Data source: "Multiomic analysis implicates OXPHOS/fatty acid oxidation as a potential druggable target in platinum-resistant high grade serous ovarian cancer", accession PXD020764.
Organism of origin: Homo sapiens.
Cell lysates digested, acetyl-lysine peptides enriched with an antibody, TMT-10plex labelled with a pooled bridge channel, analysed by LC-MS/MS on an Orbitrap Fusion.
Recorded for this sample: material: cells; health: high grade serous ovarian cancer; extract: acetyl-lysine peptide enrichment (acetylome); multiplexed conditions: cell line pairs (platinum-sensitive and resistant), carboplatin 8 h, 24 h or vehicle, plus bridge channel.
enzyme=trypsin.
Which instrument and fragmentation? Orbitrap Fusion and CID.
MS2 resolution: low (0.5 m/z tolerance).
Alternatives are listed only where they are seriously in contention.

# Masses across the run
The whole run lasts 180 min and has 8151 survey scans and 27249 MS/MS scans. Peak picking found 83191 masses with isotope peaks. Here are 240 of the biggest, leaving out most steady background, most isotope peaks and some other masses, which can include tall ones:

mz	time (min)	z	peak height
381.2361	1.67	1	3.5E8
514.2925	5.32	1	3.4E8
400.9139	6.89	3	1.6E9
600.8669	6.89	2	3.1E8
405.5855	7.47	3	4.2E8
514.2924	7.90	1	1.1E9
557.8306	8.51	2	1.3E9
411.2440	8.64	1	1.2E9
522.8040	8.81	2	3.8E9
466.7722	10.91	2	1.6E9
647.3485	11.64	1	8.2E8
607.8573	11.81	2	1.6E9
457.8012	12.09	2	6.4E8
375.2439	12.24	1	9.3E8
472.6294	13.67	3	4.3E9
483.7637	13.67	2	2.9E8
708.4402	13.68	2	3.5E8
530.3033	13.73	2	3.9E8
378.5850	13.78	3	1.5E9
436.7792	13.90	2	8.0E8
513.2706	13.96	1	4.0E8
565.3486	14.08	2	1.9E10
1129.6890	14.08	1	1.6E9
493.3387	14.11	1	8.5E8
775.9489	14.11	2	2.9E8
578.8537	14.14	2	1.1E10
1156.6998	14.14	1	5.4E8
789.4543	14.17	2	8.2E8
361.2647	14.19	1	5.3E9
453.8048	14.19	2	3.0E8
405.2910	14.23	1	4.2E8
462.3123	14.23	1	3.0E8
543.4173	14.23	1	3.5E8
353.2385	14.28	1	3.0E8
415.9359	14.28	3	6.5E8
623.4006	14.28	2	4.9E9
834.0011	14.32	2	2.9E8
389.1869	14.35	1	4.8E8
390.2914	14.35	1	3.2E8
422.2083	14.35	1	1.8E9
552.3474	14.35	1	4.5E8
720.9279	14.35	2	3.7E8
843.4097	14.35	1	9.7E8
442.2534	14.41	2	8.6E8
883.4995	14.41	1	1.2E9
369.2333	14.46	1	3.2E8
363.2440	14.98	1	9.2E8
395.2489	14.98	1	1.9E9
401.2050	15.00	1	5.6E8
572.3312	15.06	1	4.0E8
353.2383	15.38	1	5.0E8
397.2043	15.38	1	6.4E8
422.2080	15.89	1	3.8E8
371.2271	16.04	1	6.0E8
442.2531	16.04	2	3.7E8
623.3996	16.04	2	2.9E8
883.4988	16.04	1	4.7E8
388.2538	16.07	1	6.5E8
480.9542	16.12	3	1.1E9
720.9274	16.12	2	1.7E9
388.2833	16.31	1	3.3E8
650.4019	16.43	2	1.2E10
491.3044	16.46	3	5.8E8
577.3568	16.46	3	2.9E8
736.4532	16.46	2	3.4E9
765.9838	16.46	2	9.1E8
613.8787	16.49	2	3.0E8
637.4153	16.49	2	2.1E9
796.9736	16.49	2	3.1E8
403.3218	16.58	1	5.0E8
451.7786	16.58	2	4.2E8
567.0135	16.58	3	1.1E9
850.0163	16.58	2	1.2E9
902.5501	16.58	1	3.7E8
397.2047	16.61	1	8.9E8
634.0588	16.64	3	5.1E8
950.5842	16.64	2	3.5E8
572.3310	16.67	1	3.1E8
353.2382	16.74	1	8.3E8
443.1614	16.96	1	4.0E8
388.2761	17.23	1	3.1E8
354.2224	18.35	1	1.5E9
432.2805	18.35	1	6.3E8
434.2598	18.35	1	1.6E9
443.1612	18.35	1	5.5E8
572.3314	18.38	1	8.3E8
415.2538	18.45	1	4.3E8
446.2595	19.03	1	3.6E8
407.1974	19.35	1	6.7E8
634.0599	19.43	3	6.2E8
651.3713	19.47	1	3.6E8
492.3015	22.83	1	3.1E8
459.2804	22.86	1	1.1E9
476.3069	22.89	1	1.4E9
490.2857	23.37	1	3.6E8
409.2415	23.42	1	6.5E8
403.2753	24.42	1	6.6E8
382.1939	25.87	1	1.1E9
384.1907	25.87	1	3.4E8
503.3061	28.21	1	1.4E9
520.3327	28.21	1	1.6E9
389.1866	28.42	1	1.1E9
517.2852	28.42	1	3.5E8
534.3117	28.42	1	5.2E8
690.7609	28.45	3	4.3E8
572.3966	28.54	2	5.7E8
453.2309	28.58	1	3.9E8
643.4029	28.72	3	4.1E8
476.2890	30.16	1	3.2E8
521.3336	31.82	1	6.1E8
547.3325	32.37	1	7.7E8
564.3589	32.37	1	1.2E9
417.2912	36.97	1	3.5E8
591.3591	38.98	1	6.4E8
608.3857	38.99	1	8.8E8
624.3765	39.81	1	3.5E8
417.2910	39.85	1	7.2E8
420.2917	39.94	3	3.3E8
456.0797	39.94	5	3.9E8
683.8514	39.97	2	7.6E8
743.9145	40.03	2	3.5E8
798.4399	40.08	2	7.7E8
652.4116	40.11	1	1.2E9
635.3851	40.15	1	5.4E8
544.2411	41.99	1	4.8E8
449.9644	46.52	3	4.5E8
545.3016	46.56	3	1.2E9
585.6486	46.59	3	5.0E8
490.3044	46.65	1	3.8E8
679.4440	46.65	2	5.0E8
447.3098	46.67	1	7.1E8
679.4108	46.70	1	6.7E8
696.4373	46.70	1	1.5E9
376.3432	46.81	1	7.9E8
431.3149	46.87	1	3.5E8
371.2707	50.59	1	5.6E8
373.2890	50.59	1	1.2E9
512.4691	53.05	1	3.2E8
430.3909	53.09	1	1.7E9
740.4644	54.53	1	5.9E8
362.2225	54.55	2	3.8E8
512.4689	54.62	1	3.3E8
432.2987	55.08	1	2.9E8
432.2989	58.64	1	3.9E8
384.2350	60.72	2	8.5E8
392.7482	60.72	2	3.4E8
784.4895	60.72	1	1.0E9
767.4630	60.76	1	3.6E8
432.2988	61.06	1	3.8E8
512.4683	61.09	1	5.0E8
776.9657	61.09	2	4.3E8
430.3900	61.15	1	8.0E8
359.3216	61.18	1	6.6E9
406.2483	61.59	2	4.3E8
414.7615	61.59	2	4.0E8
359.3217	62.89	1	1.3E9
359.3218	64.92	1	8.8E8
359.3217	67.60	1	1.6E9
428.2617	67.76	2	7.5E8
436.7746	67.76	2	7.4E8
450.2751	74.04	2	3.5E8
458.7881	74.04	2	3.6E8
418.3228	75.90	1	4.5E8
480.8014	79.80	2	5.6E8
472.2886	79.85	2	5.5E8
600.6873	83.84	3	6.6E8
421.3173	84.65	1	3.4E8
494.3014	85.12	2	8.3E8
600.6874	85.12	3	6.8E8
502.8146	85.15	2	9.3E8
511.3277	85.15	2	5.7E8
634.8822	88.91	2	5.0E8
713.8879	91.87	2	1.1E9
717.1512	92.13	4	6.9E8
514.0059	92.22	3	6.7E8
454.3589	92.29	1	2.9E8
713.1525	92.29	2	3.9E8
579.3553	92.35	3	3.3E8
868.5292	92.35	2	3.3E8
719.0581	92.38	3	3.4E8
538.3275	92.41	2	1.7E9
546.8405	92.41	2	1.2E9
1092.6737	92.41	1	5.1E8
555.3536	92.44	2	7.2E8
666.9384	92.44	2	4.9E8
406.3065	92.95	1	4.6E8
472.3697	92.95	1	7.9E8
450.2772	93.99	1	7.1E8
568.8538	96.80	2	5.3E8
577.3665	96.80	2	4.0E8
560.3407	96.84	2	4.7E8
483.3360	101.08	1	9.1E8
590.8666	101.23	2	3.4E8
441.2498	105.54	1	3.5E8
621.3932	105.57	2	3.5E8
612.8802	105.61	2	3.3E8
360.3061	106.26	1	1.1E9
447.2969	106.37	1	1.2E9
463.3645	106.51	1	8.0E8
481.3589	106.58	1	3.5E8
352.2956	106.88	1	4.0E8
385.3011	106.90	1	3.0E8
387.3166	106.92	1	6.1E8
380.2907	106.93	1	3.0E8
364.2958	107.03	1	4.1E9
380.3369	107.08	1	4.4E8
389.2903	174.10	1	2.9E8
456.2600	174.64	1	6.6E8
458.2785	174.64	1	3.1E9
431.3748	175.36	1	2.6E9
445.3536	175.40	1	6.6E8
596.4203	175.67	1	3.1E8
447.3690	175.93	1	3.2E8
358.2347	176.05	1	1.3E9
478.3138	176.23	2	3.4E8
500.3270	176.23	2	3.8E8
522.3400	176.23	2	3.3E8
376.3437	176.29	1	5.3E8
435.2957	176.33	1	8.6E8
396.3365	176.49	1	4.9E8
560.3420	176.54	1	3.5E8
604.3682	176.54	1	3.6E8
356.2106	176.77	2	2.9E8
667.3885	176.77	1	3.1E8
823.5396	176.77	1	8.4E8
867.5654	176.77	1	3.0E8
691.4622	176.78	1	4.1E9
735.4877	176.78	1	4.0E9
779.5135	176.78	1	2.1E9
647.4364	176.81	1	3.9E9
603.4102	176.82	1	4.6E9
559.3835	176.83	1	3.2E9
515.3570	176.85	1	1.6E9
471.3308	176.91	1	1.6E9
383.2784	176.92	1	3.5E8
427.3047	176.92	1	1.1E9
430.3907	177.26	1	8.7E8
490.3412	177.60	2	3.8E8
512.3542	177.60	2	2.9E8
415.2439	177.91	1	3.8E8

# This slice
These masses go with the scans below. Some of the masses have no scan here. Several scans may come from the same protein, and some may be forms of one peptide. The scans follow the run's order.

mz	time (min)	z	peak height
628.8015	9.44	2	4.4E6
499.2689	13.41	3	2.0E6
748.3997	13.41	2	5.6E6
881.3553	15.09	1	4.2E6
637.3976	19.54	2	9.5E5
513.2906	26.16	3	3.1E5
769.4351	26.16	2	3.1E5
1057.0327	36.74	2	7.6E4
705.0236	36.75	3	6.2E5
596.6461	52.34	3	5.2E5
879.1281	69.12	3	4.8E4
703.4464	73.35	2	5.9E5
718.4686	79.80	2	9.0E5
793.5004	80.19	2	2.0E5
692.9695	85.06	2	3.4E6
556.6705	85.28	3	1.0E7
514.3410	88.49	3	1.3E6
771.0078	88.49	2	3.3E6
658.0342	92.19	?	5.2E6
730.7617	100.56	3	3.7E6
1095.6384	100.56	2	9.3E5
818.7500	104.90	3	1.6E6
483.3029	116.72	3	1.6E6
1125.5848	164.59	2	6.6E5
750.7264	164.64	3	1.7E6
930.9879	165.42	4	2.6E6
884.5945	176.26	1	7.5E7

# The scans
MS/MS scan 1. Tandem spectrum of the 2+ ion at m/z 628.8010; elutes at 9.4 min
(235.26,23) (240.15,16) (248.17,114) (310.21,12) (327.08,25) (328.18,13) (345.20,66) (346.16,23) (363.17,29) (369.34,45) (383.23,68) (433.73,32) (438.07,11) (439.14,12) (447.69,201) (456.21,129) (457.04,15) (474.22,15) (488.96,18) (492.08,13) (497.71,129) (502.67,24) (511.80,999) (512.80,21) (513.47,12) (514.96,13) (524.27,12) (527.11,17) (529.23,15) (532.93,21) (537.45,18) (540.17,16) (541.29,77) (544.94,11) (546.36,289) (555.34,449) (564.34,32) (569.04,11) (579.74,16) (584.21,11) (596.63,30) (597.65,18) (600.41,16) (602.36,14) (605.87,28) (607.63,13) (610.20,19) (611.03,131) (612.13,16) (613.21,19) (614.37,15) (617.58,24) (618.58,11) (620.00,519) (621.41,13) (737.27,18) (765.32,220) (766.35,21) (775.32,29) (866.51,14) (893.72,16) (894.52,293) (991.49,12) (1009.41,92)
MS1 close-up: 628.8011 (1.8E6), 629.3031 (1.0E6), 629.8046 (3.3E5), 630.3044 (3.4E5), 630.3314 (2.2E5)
Peak labels: no ion series assigned
Leading candidate: not identified

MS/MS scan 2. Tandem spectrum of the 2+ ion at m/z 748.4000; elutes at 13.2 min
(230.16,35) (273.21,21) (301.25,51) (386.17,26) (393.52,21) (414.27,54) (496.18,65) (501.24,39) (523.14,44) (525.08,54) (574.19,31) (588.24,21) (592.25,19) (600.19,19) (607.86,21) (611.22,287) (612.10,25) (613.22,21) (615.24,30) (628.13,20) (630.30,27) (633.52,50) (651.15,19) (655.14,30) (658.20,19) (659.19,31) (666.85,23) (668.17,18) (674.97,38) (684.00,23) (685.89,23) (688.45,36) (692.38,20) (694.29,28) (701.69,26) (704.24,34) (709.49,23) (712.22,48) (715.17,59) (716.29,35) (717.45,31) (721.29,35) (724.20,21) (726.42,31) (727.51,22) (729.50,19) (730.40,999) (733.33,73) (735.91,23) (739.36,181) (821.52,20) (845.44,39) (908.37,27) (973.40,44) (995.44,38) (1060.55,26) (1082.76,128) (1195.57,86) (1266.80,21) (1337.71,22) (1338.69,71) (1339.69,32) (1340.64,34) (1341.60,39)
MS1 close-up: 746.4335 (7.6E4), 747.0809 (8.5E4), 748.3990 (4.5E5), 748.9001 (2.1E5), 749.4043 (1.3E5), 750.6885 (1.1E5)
Peak labels:
523.14: y5
908.37: y8 +SK(ac)Q
995.44: y9 +S
1082.76: y10 +S
1195.57: y11 +L
301.25: b1 +(tmt)-A
414.27: b2 +L
501.24: b3 +S
588.24: b4 +S
845.44: b6 +SK(ac)
973.40: b7 +Q
1060.55: b8 +S
273.21: a1
386.17: a2
739.36: parent-H2O^2+
Leading candidate: (tmt)-ALSSSK(ac)QSSSSR - almost certain

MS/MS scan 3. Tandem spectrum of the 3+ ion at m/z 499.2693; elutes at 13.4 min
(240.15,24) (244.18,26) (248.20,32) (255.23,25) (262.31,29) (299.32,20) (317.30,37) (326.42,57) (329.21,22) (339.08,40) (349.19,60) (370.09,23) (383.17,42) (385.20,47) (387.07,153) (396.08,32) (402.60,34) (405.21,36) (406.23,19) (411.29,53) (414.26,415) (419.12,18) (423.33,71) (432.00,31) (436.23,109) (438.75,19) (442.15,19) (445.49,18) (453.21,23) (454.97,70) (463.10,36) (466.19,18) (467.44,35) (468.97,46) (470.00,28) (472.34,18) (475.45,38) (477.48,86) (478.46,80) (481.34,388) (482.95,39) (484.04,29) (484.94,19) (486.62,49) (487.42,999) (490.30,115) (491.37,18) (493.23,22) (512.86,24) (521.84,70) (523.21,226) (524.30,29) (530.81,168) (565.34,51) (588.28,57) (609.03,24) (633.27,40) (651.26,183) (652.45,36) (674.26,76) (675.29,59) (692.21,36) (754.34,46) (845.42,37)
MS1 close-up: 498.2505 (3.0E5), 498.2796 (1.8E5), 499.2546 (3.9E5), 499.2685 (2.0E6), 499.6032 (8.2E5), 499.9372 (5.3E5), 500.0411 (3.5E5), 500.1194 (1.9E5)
Same neutral mass as scan 2, in a different charge state and at about the same time. Shared peaks include that scan's b2, b4, b6 and y5.
Peak labels:
349.19: y3 +SSR
436.23: y4 +S
523.21: y5 +S
651.26: y6 +Q
411.29: y7^2+ +K(ac)
414.26: b2 +(tmt)-AL
588.28: b4 +SS
845.42: b6 +SK(ac)
487.42: b7^2+ +Q
530.81: b8^2+ +S
524.30: y5 M+1
652.45: y6 M+1
Leading candidate: (tmt)-ALSSSK(ac)QSSSSR - almost certain

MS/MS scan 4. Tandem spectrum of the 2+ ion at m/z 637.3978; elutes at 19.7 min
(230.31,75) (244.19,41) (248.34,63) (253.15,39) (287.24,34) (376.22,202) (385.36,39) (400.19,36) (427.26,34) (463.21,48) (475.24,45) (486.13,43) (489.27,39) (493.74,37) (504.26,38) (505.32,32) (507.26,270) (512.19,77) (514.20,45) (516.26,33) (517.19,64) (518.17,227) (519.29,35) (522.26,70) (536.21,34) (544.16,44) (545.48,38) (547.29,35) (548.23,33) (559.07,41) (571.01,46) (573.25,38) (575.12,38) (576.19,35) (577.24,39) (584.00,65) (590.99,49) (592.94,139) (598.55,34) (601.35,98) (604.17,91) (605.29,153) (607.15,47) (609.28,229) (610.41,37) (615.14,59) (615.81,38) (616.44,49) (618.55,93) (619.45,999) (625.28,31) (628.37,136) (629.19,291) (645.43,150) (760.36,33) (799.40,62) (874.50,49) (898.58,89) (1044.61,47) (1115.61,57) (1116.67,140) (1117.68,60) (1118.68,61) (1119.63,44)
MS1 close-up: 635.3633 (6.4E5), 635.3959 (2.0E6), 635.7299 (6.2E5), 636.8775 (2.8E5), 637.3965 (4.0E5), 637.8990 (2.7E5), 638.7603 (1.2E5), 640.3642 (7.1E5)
Peak labels:
376.22: y1 +K(tmt)
475.24: y2 +V
645.43: y3 +K(ac)
760.36: y4 +D
874.50: y5 +N
287.24: b1 +(tmt)-G
514.20: b3 +LN
799.40: b5 +DK(ac)
898.58: b6 +V
601.35: a4
Leading candidate: (tmt)-GLNDK(ac)VK(tmt) - almost certain

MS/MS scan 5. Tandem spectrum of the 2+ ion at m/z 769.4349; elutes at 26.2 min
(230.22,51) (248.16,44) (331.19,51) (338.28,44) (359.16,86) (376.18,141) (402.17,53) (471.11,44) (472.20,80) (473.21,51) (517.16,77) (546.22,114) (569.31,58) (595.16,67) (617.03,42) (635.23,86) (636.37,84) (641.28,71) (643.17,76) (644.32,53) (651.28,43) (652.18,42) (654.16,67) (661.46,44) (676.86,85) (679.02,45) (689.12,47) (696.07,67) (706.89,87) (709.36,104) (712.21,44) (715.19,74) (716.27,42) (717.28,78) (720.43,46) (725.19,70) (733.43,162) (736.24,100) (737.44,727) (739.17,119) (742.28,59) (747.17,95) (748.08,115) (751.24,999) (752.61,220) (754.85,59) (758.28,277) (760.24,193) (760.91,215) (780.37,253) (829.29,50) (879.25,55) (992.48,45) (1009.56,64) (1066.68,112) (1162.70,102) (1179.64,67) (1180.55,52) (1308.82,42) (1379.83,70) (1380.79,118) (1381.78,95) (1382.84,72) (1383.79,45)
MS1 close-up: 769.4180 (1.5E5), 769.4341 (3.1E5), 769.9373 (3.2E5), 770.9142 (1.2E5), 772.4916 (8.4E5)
Peak labels:
376.18: y1 +K(tmt)
546.22: y2 +K(ac)
709.36: y3 +Y
780.37: y4 +A
1009.56: y6 +ND
1066.68: y7 +G
1179.64: y8 +L
359.16: b1 +(tmt)-E
472.20: b2 +L
643.17: b4 +GN
758.28: b5 +D
829.29: b6 +A
331.19: a1
760.24: parent-H2O^2+
1180.55: y8 M+1
Leading candidate: (tmt)-ELGNDAYK(ac)K(tmt) - almost certain

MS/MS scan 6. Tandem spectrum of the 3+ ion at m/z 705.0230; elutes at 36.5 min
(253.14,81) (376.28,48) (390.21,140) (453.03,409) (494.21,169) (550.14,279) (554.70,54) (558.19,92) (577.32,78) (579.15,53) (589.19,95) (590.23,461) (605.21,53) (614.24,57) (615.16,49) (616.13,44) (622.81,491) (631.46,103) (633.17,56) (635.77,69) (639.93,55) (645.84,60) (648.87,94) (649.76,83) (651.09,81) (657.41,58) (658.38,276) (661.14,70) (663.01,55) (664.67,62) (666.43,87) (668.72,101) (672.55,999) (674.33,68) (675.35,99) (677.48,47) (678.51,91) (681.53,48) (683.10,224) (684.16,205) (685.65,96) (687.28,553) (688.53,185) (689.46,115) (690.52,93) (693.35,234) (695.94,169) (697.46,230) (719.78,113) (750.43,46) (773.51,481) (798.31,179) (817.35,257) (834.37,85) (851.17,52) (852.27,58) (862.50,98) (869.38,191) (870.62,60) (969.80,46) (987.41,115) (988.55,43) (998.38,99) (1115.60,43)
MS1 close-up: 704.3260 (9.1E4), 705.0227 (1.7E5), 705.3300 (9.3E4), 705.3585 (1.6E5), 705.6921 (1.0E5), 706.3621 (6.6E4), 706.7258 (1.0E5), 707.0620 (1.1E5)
Peak labels:
390.21: y3 +SQR
550.14: y4 +C(cam)
697.46: y5 +F
798.31: y6 +T
869.38: y7 +A
998.38: y8 +E
648.87: y10^2+ +K(ac)Q
631.46: b4
817.35: b6 +SV
987.41: b7 +K(ac)
494.21: b7^2+
1115.60: b8 +Q
558.19: b8^2+
622.81: b9^2+ +E
658.38: b10^2+ +A
862.50: b13^2+ +TFC(cam)
852.27: y7-NH3
554.70: y9-H2O^2+
639.93: y10-H2O^2+
773.51: b12-H2O^2+
988.55: b7 M+1
Leading candidate: (tmt)-INSSSVK(ac)QEATFC(cam)SQR - almost certain

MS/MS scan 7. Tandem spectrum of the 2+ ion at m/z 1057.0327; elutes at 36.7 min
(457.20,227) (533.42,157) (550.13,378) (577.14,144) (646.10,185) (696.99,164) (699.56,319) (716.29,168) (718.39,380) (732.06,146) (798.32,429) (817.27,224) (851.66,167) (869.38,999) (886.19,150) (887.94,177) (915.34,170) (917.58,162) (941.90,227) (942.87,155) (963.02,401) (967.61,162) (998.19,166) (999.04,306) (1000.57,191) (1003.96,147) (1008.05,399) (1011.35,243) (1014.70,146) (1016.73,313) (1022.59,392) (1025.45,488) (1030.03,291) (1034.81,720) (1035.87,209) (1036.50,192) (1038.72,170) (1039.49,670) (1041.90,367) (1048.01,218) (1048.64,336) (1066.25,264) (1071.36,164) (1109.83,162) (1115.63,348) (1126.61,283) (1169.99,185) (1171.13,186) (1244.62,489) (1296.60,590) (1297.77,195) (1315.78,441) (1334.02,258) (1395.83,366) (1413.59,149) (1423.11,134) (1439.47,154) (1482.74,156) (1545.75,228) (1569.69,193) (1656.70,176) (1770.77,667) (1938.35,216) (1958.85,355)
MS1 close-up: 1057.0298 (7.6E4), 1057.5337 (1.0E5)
Same neutral mass as scan 6, at another charge and at about the same time. Shared peaks include that scan's b8, y4, y6 and y7.
Peak labels:
550.13: y4
798.32: y6 +TF
869.38: y7 +A
1126.61: y9 +QE
1296.60: y10 +K(ac)
1395.83: y11 +V
1482.74: y12 +S
1569.69: y13 +S
1656.70: y14 +S
1770.77: y15 +N
886.19: y15^2+
457.20: b2 +(tmt)-IN
718.39: b5 +SSS
1115.63: b8 +VK(ac)Q
1244.62: b9 +E
1315.78: b10 +A
1545.75: b12-H2O
1048.01: parent-H2O^2+
1297.77: y10 M+1
Leading candidate: (tmt)-INSSSVK(ac)QEATFC(cam)SQR - almost certain

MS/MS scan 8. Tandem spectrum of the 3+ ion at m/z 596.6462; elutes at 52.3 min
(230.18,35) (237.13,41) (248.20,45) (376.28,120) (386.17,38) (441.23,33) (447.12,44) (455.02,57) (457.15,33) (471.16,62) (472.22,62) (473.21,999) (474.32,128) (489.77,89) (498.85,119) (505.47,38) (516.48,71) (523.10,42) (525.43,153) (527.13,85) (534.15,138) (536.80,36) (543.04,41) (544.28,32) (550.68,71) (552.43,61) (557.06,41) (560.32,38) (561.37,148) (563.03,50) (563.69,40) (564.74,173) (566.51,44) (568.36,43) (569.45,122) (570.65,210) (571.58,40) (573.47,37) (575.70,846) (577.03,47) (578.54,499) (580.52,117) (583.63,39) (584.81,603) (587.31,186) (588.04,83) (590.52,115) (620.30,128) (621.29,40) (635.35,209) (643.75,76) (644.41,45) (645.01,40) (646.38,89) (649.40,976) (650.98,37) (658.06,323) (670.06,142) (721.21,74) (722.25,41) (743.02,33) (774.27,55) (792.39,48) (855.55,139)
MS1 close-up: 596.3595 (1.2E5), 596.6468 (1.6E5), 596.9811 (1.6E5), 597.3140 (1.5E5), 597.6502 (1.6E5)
Peak labels:
376.28: y1 +K(tmt)
473.21: y2 +P
620.30: y3 +F
792.39: y5 +AT
498.85: b6^2+
534.15: b7^2+ +A
584.81: b8^2+ +T
658.06: b9^2+ +F
489.77: b6-H2O^2+
525.43: b7-H2O^2+
575.70: b8-H2O^2+
649.40: b9-H2O^2+
587.31: y8^2+ or a3
590.52: parent-H2O^3+
474.32: y2 M+1
621.29: y3 M+1
Leading candidate: (tmt)-HTM(ox)M(ox)FSATFPK(tmt) - almost certain

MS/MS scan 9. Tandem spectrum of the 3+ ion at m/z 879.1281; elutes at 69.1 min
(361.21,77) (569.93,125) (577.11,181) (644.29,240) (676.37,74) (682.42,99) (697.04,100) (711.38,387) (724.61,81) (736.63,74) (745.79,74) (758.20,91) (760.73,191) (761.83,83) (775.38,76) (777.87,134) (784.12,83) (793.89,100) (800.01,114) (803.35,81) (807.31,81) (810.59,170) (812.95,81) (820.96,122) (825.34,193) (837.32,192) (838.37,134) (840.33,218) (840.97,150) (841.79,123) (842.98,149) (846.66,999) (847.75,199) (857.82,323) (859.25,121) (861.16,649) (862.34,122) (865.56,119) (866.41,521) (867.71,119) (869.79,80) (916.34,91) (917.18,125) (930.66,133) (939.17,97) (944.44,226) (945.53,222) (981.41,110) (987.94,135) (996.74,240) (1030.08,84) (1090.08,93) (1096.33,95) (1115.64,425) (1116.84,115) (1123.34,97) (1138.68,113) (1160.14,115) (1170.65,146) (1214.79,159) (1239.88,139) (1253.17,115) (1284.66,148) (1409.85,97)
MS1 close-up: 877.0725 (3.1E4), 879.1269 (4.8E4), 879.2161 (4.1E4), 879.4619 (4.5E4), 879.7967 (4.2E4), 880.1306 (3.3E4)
Peak labels:
361.21: y3 +GER
577.11: y5 +TD
775.38: y7 +VV
1115.64: y10 +K(ac)AV
1214.79: y11 +V
846.66: y15^2+
996.74: y17^2+ +NW
1160.14: y20^2+ +IVD
644.29: b4
944.44: b6 +NW
1170.65: b8 +PE
1284.66: b9 +N
711.38: b10^2+ +H
1030.08: b16^2+
1116.84: y10 M+1
Leading candidate: (tmt)-SIVDNWPENHVK(ac)AVVVTDGER - almost certain

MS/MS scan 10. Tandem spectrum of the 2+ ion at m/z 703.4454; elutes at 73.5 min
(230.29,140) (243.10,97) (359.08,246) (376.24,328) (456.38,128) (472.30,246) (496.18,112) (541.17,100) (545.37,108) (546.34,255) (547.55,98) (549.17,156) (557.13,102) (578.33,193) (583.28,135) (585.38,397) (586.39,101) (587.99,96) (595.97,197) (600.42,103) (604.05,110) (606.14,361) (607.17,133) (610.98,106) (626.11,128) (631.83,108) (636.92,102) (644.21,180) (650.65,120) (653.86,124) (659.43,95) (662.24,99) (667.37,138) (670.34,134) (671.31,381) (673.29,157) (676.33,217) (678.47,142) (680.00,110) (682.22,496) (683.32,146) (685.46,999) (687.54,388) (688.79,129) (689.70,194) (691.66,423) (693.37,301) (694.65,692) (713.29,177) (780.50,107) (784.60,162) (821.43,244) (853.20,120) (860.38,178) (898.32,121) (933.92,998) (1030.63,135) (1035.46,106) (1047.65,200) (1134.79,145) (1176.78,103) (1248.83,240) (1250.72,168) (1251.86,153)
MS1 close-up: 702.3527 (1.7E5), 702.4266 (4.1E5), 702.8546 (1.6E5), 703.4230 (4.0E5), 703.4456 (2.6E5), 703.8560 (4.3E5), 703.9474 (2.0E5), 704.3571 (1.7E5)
Peak labels:
376.24: y1 +K(tmt)
546.34: y2 +K(ac)
693.37: y3 +F
821.43: y4 +Q
1047.65: y6 +LL
359.08: b1 +(tmt)-E
472.30: b2 +L
585.38: b3 +L
713.29: b4 +Q
860.38: b5 +F
676.33: y3-NH3
1030.63: b6 or y6-NH3
694.65: parent-H2O^2+
586.39: b3 M+1
Leading candidate: (tmt)-ELLQFK(ac)K(tmt) - almost certain

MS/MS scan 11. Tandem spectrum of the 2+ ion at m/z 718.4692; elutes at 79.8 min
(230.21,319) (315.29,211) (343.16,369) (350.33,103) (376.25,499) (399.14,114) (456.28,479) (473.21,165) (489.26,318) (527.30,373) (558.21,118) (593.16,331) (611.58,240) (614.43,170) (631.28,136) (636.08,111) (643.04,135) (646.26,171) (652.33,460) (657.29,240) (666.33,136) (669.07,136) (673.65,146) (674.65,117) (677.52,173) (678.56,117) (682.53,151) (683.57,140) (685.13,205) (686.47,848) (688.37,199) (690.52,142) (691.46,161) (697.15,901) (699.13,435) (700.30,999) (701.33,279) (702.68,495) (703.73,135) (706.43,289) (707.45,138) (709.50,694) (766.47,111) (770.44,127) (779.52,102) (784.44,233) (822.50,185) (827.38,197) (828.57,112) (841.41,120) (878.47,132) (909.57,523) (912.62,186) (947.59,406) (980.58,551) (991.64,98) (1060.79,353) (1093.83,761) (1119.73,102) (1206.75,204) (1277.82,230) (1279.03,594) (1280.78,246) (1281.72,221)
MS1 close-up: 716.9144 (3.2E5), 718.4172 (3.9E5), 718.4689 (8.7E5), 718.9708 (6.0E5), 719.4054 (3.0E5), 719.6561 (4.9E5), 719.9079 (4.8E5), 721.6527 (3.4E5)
Peak labels:
376.25: y1 +K(tmt)
489.26: y2 +L
652.33: y3 +Y
822.50: y4 +K(ac)
909.57: y5 +S
980.58: y6 +A
1093.83: y7 +L
343.16: b1 +(tmt)-I
456.28: b2 +L
527.30: b3 +A
614.43: b4 +S
784.44: b5 +K(ac)
947.59: b6 +Y
1060.79: b7 +L
766.47: b5-H2O
315.29: a1
709.50: parent-H2O^2+
Leading candidate: (tmt)-ILASK(ac)YLK(tmt) - almost certain

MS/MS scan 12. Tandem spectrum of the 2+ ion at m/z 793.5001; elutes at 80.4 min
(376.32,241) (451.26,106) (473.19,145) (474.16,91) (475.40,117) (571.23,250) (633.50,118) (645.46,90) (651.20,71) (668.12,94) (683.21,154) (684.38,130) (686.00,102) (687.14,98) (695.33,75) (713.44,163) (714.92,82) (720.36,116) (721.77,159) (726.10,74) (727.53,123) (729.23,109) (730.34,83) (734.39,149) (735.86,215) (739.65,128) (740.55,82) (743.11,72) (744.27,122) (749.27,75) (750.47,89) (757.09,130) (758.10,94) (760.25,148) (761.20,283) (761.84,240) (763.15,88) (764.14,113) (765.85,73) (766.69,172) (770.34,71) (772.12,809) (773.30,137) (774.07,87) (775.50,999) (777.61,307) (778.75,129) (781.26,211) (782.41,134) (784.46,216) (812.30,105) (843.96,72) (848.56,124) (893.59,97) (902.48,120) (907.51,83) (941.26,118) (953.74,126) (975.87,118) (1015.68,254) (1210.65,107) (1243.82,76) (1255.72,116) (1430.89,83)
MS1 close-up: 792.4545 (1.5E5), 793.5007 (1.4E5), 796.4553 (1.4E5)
Peak labels:
376.32: y1 +K(tmt)
475.40: y2 +V
645.46: y3 +K(ac)
902.48: y5 +QE
1015.68: y6 +I
1243.82: y8 +ID
571.23: b3 +(tmt)-IID
812.30: b5 +IQ
1210.65: b8 +EK(ac)V
784.46: parent-H2O^2+
Leading candidate: (tmt)-IIDIQEK(ac)VK(tmt) - almost certain

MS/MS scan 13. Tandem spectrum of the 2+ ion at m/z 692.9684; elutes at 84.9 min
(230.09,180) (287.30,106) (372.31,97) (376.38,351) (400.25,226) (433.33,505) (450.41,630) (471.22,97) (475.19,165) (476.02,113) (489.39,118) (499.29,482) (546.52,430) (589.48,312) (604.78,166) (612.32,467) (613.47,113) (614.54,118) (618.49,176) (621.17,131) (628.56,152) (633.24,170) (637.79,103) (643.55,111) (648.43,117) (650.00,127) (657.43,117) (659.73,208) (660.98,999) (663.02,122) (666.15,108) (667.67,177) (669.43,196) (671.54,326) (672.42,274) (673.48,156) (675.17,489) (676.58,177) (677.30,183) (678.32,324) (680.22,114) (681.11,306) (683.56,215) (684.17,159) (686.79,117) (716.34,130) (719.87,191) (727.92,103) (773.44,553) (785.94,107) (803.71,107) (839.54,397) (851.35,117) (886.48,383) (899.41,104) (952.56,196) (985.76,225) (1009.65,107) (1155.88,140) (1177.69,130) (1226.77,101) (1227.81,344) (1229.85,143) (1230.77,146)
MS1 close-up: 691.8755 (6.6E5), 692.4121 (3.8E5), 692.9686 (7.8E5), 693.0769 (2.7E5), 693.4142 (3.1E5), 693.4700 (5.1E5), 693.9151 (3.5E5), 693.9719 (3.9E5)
Peak labels:
376.38: y1 +K(tmt)
433.33: y2 +G
546.52: y3 +L
716.34: y4 +K(ac)
773.44: y5 +G
886.48: y6 +L
985.76: y7 +V
287.30: b1 +(tmt)-G
400.25: b2 +L
499.29: b3 +V
612.32: b4 +L
669.43: b5 +G
839.54: b6 +K(ac)
952.56: b7 +L
1009.65: b8 +G
372.31: a2
471.22: a3
684.17: parent-H2O^2+
613.47: b4 M+1
Leading candidate: (tmt)-GLVLGK(ac)LGK(tmt) - almost certain

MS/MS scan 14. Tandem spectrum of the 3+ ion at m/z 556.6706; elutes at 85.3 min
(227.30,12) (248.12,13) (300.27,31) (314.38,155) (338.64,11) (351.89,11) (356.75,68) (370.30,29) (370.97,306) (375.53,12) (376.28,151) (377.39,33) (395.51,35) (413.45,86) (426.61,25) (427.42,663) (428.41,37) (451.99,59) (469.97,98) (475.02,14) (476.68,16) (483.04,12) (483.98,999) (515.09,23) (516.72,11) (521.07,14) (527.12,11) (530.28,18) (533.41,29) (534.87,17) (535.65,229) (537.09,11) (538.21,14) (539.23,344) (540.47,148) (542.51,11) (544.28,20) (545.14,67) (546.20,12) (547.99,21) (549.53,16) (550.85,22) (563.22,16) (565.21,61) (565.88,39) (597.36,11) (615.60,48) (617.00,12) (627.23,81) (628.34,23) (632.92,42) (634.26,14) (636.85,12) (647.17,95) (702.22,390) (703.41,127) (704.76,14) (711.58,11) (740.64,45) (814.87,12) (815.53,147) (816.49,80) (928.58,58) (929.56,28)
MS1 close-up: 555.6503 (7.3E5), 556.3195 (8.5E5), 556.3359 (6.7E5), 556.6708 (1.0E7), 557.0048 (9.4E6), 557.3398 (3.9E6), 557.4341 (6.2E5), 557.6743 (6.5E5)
Peak labels:
376.28: y1 +K(tmt)
539.23: y2 +Y
702.22: y3 +Y
815.53: y4 +L
928.58: y5 +L
627.23: b3 +(tmt)-M(ox)IH
314.38: b3^2+
370.97: b4^2+ +I
427.42: b5^2+ +L
483.98: b6^2+ +L
647.17: b8^2+ +YY
550.85: parent-H2O^3+
628.34: b3 M+1
703.41: y3 M+1
816.49: y4 M+1
929.56: y5 M+1
Leading candidate: (tmt)-M(ox)IHILLYYK(tmt) - almost certain

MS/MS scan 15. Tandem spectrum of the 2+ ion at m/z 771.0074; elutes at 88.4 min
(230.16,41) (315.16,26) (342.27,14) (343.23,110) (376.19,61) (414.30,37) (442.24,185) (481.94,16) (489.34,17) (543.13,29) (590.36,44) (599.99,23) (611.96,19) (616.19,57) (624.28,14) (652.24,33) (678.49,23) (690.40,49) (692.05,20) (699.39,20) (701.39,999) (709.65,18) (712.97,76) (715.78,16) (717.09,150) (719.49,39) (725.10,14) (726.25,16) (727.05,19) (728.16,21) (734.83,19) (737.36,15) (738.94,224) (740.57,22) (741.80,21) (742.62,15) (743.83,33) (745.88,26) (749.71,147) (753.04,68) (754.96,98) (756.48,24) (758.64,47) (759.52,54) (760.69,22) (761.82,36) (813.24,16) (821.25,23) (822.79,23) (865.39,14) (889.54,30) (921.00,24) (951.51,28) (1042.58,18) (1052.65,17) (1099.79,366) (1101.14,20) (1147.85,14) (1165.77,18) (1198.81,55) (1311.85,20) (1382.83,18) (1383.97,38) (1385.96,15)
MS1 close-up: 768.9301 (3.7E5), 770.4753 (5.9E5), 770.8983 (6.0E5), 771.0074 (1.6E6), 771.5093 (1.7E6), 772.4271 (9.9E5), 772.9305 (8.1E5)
Peak labels:
376.19: y1 +K(tmt)
489.34: y2 +I
590.36: y3 +T
719.49: y4 +E
889.54: y5 +K(ac)
1099.79: y7 +PL
1198.81: y8 +V
599.99: y8^2+
343.23: b1 +(tmt)-L
442.24: b2 +V
652.24: b4 +PL
951.51: b6 +K(ac)E
1052.65: b7 +T
701.39: y4-H2O
315.16: a1
414.30: a2
Leading candidate: (tmt)-LVPLK(ac)ETIK(tmt) - almost certain

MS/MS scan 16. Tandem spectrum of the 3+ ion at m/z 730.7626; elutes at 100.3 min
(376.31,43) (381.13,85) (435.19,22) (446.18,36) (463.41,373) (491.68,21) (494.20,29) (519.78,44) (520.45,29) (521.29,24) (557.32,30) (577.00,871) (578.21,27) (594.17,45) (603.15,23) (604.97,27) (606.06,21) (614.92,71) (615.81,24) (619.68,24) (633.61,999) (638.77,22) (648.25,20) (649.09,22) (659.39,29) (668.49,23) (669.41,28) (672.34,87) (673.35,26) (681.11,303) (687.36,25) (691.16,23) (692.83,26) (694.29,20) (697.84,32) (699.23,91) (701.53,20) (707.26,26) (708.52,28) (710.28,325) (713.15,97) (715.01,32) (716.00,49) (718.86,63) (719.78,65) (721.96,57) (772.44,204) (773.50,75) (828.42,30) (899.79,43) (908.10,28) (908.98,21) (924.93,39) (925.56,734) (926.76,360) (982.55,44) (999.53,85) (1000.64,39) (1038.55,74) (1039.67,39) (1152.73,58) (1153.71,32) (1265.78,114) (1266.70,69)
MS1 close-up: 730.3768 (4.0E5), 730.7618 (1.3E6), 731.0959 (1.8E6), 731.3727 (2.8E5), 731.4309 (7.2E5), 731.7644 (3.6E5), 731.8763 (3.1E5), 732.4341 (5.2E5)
Peak labels:
446.18: y4
672.34: y6 +PE
828.42: y8 +VG
925.56: y9 +P
463.41: y9^2+
1038.55: y10 +I
519.78: y10^2+
604.97: y11^2+ +K(ac)
710.28: y13^2+ +PI
772.44: b6
982.55: b8 +PI
1152.73: b9 +K(ac)
577.00: b9^2+
1265.78: b10 +I
633.61: b10^2+
999.53: b18-H2O^2+
673.35: y6 M+1
773.50: b6 M+1
926.76: y9 M+1
1039.67: y10 M+1
1153.71: b9 M+1
1266.70: b10 M+1
Leading candidate: (tmt)-VLDSGAPIK(ac)IPVGPETLGR - almost certain

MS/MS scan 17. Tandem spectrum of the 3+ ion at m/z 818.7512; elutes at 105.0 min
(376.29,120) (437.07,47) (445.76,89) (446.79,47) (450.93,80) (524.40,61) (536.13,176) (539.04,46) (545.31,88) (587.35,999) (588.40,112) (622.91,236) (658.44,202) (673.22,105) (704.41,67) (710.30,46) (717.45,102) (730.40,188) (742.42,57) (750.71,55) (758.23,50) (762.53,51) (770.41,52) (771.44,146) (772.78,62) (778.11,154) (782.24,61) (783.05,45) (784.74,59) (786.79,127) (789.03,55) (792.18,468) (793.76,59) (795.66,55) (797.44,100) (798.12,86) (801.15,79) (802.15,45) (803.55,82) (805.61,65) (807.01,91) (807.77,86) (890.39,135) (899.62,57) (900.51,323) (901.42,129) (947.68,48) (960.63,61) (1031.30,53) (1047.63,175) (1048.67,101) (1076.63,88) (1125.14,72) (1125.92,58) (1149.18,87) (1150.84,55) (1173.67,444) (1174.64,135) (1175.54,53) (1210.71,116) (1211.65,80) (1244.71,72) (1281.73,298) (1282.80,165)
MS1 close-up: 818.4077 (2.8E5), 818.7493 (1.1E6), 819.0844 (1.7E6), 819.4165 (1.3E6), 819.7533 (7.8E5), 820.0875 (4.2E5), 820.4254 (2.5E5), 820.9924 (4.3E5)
Peak labels:
376.29: y1 +K(tmt)
730.40: y4 +GHC(cam)
890.39: y5 +C(cam)
445.76: y5^2+
1076.63: y6 +W
1173.67: y7 +P
587.35: y7^2+
1244.71: y8 +A
622.91: y8^2+
778.11: y10^2+ +FY
545.31: b3 +(tmt)-DTV
658.44: b4 +L
771.44: b5 +L
900.51: b6 +E
450.93: b6^2+
1047.63: b7 +F
1210.71: b8 +Y
1281.73: b9 +A
901.42: b6 M+1
1048.67: b7 M+1
1174.64: y7 M+1
1211.65: b8 M+1
1282.80: b9 M+1
Leading candidate: (tmt)-DTVLLEFYAPWC(cam)GHC(cam)K(tmt) - almost certain

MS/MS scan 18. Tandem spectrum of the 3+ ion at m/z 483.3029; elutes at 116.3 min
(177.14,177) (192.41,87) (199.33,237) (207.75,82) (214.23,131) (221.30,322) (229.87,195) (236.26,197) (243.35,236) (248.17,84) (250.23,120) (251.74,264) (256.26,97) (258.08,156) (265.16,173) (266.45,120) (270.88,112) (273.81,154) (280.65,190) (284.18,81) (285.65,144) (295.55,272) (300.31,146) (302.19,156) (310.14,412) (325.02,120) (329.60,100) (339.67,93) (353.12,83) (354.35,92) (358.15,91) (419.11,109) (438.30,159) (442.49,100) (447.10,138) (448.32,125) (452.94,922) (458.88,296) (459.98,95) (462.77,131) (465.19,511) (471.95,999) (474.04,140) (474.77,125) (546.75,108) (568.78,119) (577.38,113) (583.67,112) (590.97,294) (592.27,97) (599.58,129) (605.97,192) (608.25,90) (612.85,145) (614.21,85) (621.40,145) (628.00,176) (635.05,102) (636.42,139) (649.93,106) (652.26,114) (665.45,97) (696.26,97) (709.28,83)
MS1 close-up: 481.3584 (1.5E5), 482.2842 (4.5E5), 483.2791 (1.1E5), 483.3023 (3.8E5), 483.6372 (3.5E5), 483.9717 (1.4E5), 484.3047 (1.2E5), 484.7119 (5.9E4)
Peak labels: no ion series assigned
Leading candidate: unknown

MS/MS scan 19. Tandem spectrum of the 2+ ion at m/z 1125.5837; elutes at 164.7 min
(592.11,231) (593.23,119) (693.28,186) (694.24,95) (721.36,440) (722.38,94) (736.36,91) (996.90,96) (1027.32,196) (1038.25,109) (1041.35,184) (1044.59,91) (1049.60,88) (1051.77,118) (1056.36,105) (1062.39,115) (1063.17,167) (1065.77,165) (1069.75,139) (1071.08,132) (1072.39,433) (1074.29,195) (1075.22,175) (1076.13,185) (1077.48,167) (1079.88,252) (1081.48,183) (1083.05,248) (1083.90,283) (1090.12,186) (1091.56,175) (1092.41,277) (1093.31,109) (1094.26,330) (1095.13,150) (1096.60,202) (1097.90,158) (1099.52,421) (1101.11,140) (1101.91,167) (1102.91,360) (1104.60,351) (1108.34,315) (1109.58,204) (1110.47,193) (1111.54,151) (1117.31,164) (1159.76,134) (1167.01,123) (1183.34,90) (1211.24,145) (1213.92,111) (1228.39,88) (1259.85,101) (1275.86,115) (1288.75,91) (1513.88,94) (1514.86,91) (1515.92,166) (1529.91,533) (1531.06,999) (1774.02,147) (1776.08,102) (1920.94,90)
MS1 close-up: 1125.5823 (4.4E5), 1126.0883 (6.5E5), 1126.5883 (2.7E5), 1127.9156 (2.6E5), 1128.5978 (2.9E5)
Peak labels:
736.36: y6
1159.76: y9 +YFI
1288.75: y10 +E
1529.91: y13 +PGS
592.11: b3 +(tmt)-TFN
721.36: b4 +E
1091.56: b8
693.28: a4
593.23: b3 M+1
722.38: b4 M+1
Leading candidate: (tmt)-TFNEPGSEYFIFLLSTR - highly likely

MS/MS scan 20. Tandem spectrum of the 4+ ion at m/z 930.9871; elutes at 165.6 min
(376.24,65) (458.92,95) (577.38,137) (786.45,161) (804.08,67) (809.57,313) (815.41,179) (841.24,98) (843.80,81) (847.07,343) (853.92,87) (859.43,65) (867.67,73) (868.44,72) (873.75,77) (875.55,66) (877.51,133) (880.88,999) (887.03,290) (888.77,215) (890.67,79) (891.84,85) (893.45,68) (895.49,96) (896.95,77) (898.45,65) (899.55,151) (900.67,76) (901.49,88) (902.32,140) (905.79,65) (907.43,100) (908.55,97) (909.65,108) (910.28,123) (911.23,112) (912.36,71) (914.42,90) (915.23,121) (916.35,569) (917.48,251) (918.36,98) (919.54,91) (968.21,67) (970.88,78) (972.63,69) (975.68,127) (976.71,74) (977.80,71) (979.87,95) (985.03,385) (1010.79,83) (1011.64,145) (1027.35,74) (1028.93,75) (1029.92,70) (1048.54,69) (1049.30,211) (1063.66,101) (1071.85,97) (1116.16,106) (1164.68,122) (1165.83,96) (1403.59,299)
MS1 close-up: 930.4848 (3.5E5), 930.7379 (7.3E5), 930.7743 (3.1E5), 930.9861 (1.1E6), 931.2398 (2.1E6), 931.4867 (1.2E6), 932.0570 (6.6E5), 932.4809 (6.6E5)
Peak labels:
376.24: y1 +K(tmt)
577.38: y3 +SN
458.92: y6^2+ +PEL
1063.66: y7 +F
804.08: b11^2+
985.03: b14^2+ +QSF
786.45: b17^3+ +PYQ
887.03: b20^3+ +SIT
1403.59: b21^2+ +F
898.45: y6-H2O
899.55: y6-NH3
1049.30: y16-H2O^2+ or b24^3+
1164.68: y8 or b7
900.67: y6-NH3 M+1
Leading candidate: (tmt)-FN(deam)VLHWHIVDDQSFPYQSITFPELSNK(tmt) - more likely than not

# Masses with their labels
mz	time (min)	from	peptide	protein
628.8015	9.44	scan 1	not assigned	-
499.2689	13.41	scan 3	(tmt)-ALSSSK(ac)QSSSSR	SUB1
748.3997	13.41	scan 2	(tmt)-ALSSSK(ac)QSSSSR	SUB1
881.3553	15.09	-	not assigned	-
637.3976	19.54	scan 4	(tmt)-GLNDK(ac)VK(tmt)	HADHA
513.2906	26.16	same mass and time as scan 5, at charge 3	(tmt)-ELGNDAYK(ac)K(tmt)	STIP1
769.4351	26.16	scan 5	(tmt)-ELGNDAYK(ac)K(tmt)	STIP1
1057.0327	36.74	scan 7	(tmt)-INSSSVK(ac)QEATFC(cam)SQR	ANLN
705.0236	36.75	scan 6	(tmt)-INSSSVK(ac)QEATFC(cam)SQR	ANLN
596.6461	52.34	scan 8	(tmt)-HTM(ox)M(ox)FSATFPK(tmt)	DDX3X (or a close relative)
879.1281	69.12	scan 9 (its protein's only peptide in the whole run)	(tmt)-SIVDNWPENHVK(ac)AVVVTDGER	ME2 (rests on one peptide)
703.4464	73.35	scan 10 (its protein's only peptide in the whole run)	(tmt)-ELLQFK(ac)K(tmt)	ZZZ3 (rests on one peptide)
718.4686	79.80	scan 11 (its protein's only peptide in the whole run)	(tmt)-ILASK(ac)YLK(tmt)	CHRAC1 (rests on one peptide)
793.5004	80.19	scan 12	(tmt)-IIDIQEK(ac)VK(tmt)	TPR
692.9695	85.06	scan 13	(tmt)-GLVLGK(ac)LGK(tmt)	NPEPPS
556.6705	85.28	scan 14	(tmt)-M(ox)IHILLYYK(tmt)	PSMD10
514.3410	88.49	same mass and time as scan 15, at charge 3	(tmt)-LVPLK(ac)ETIK(tmt)	ATP5F1B
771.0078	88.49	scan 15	(tmt)-LVPLK(ac)ETIK(tmt)	ATP5F1B
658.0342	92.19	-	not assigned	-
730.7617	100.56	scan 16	(tmt)-VLDSGAPIK(ac)IPVGPETLGR	ATP5F1B
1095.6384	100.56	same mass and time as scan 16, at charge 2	(tmt)-VLDSGAPIK(ac)IPVGPETLGR	ATP5F1B
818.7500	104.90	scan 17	(tmt)-DTVLLEFYAPWC(cam)GHC(cam)K(tmt)	PDIA4
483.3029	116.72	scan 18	not assigned	-
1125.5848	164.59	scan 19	(tmt)-TFNEPGSEYFIFLLSTR	SMARCA4
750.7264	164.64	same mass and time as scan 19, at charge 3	(tmt)-TFNEPGSEYFIFLLSTR	SMARCA4
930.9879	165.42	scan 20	(tmt)-FN(deam)VLHWHIVDDQSFPYQSITFPELSNK(tmt) (uncertain)	HEXB, if the peptide is right
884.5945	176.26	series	probably a PEG-type polymer or detergent, one of a series 44.026 Da apart in neutral mass	-

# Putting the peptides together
- Scans 15 and 16: 2 peptides of ATP synthase F(1) complex subunit beta, mitochondrial (ATP5F1B, P06576). These scans cover residues 125-143 and 481-489 of its 529 residues.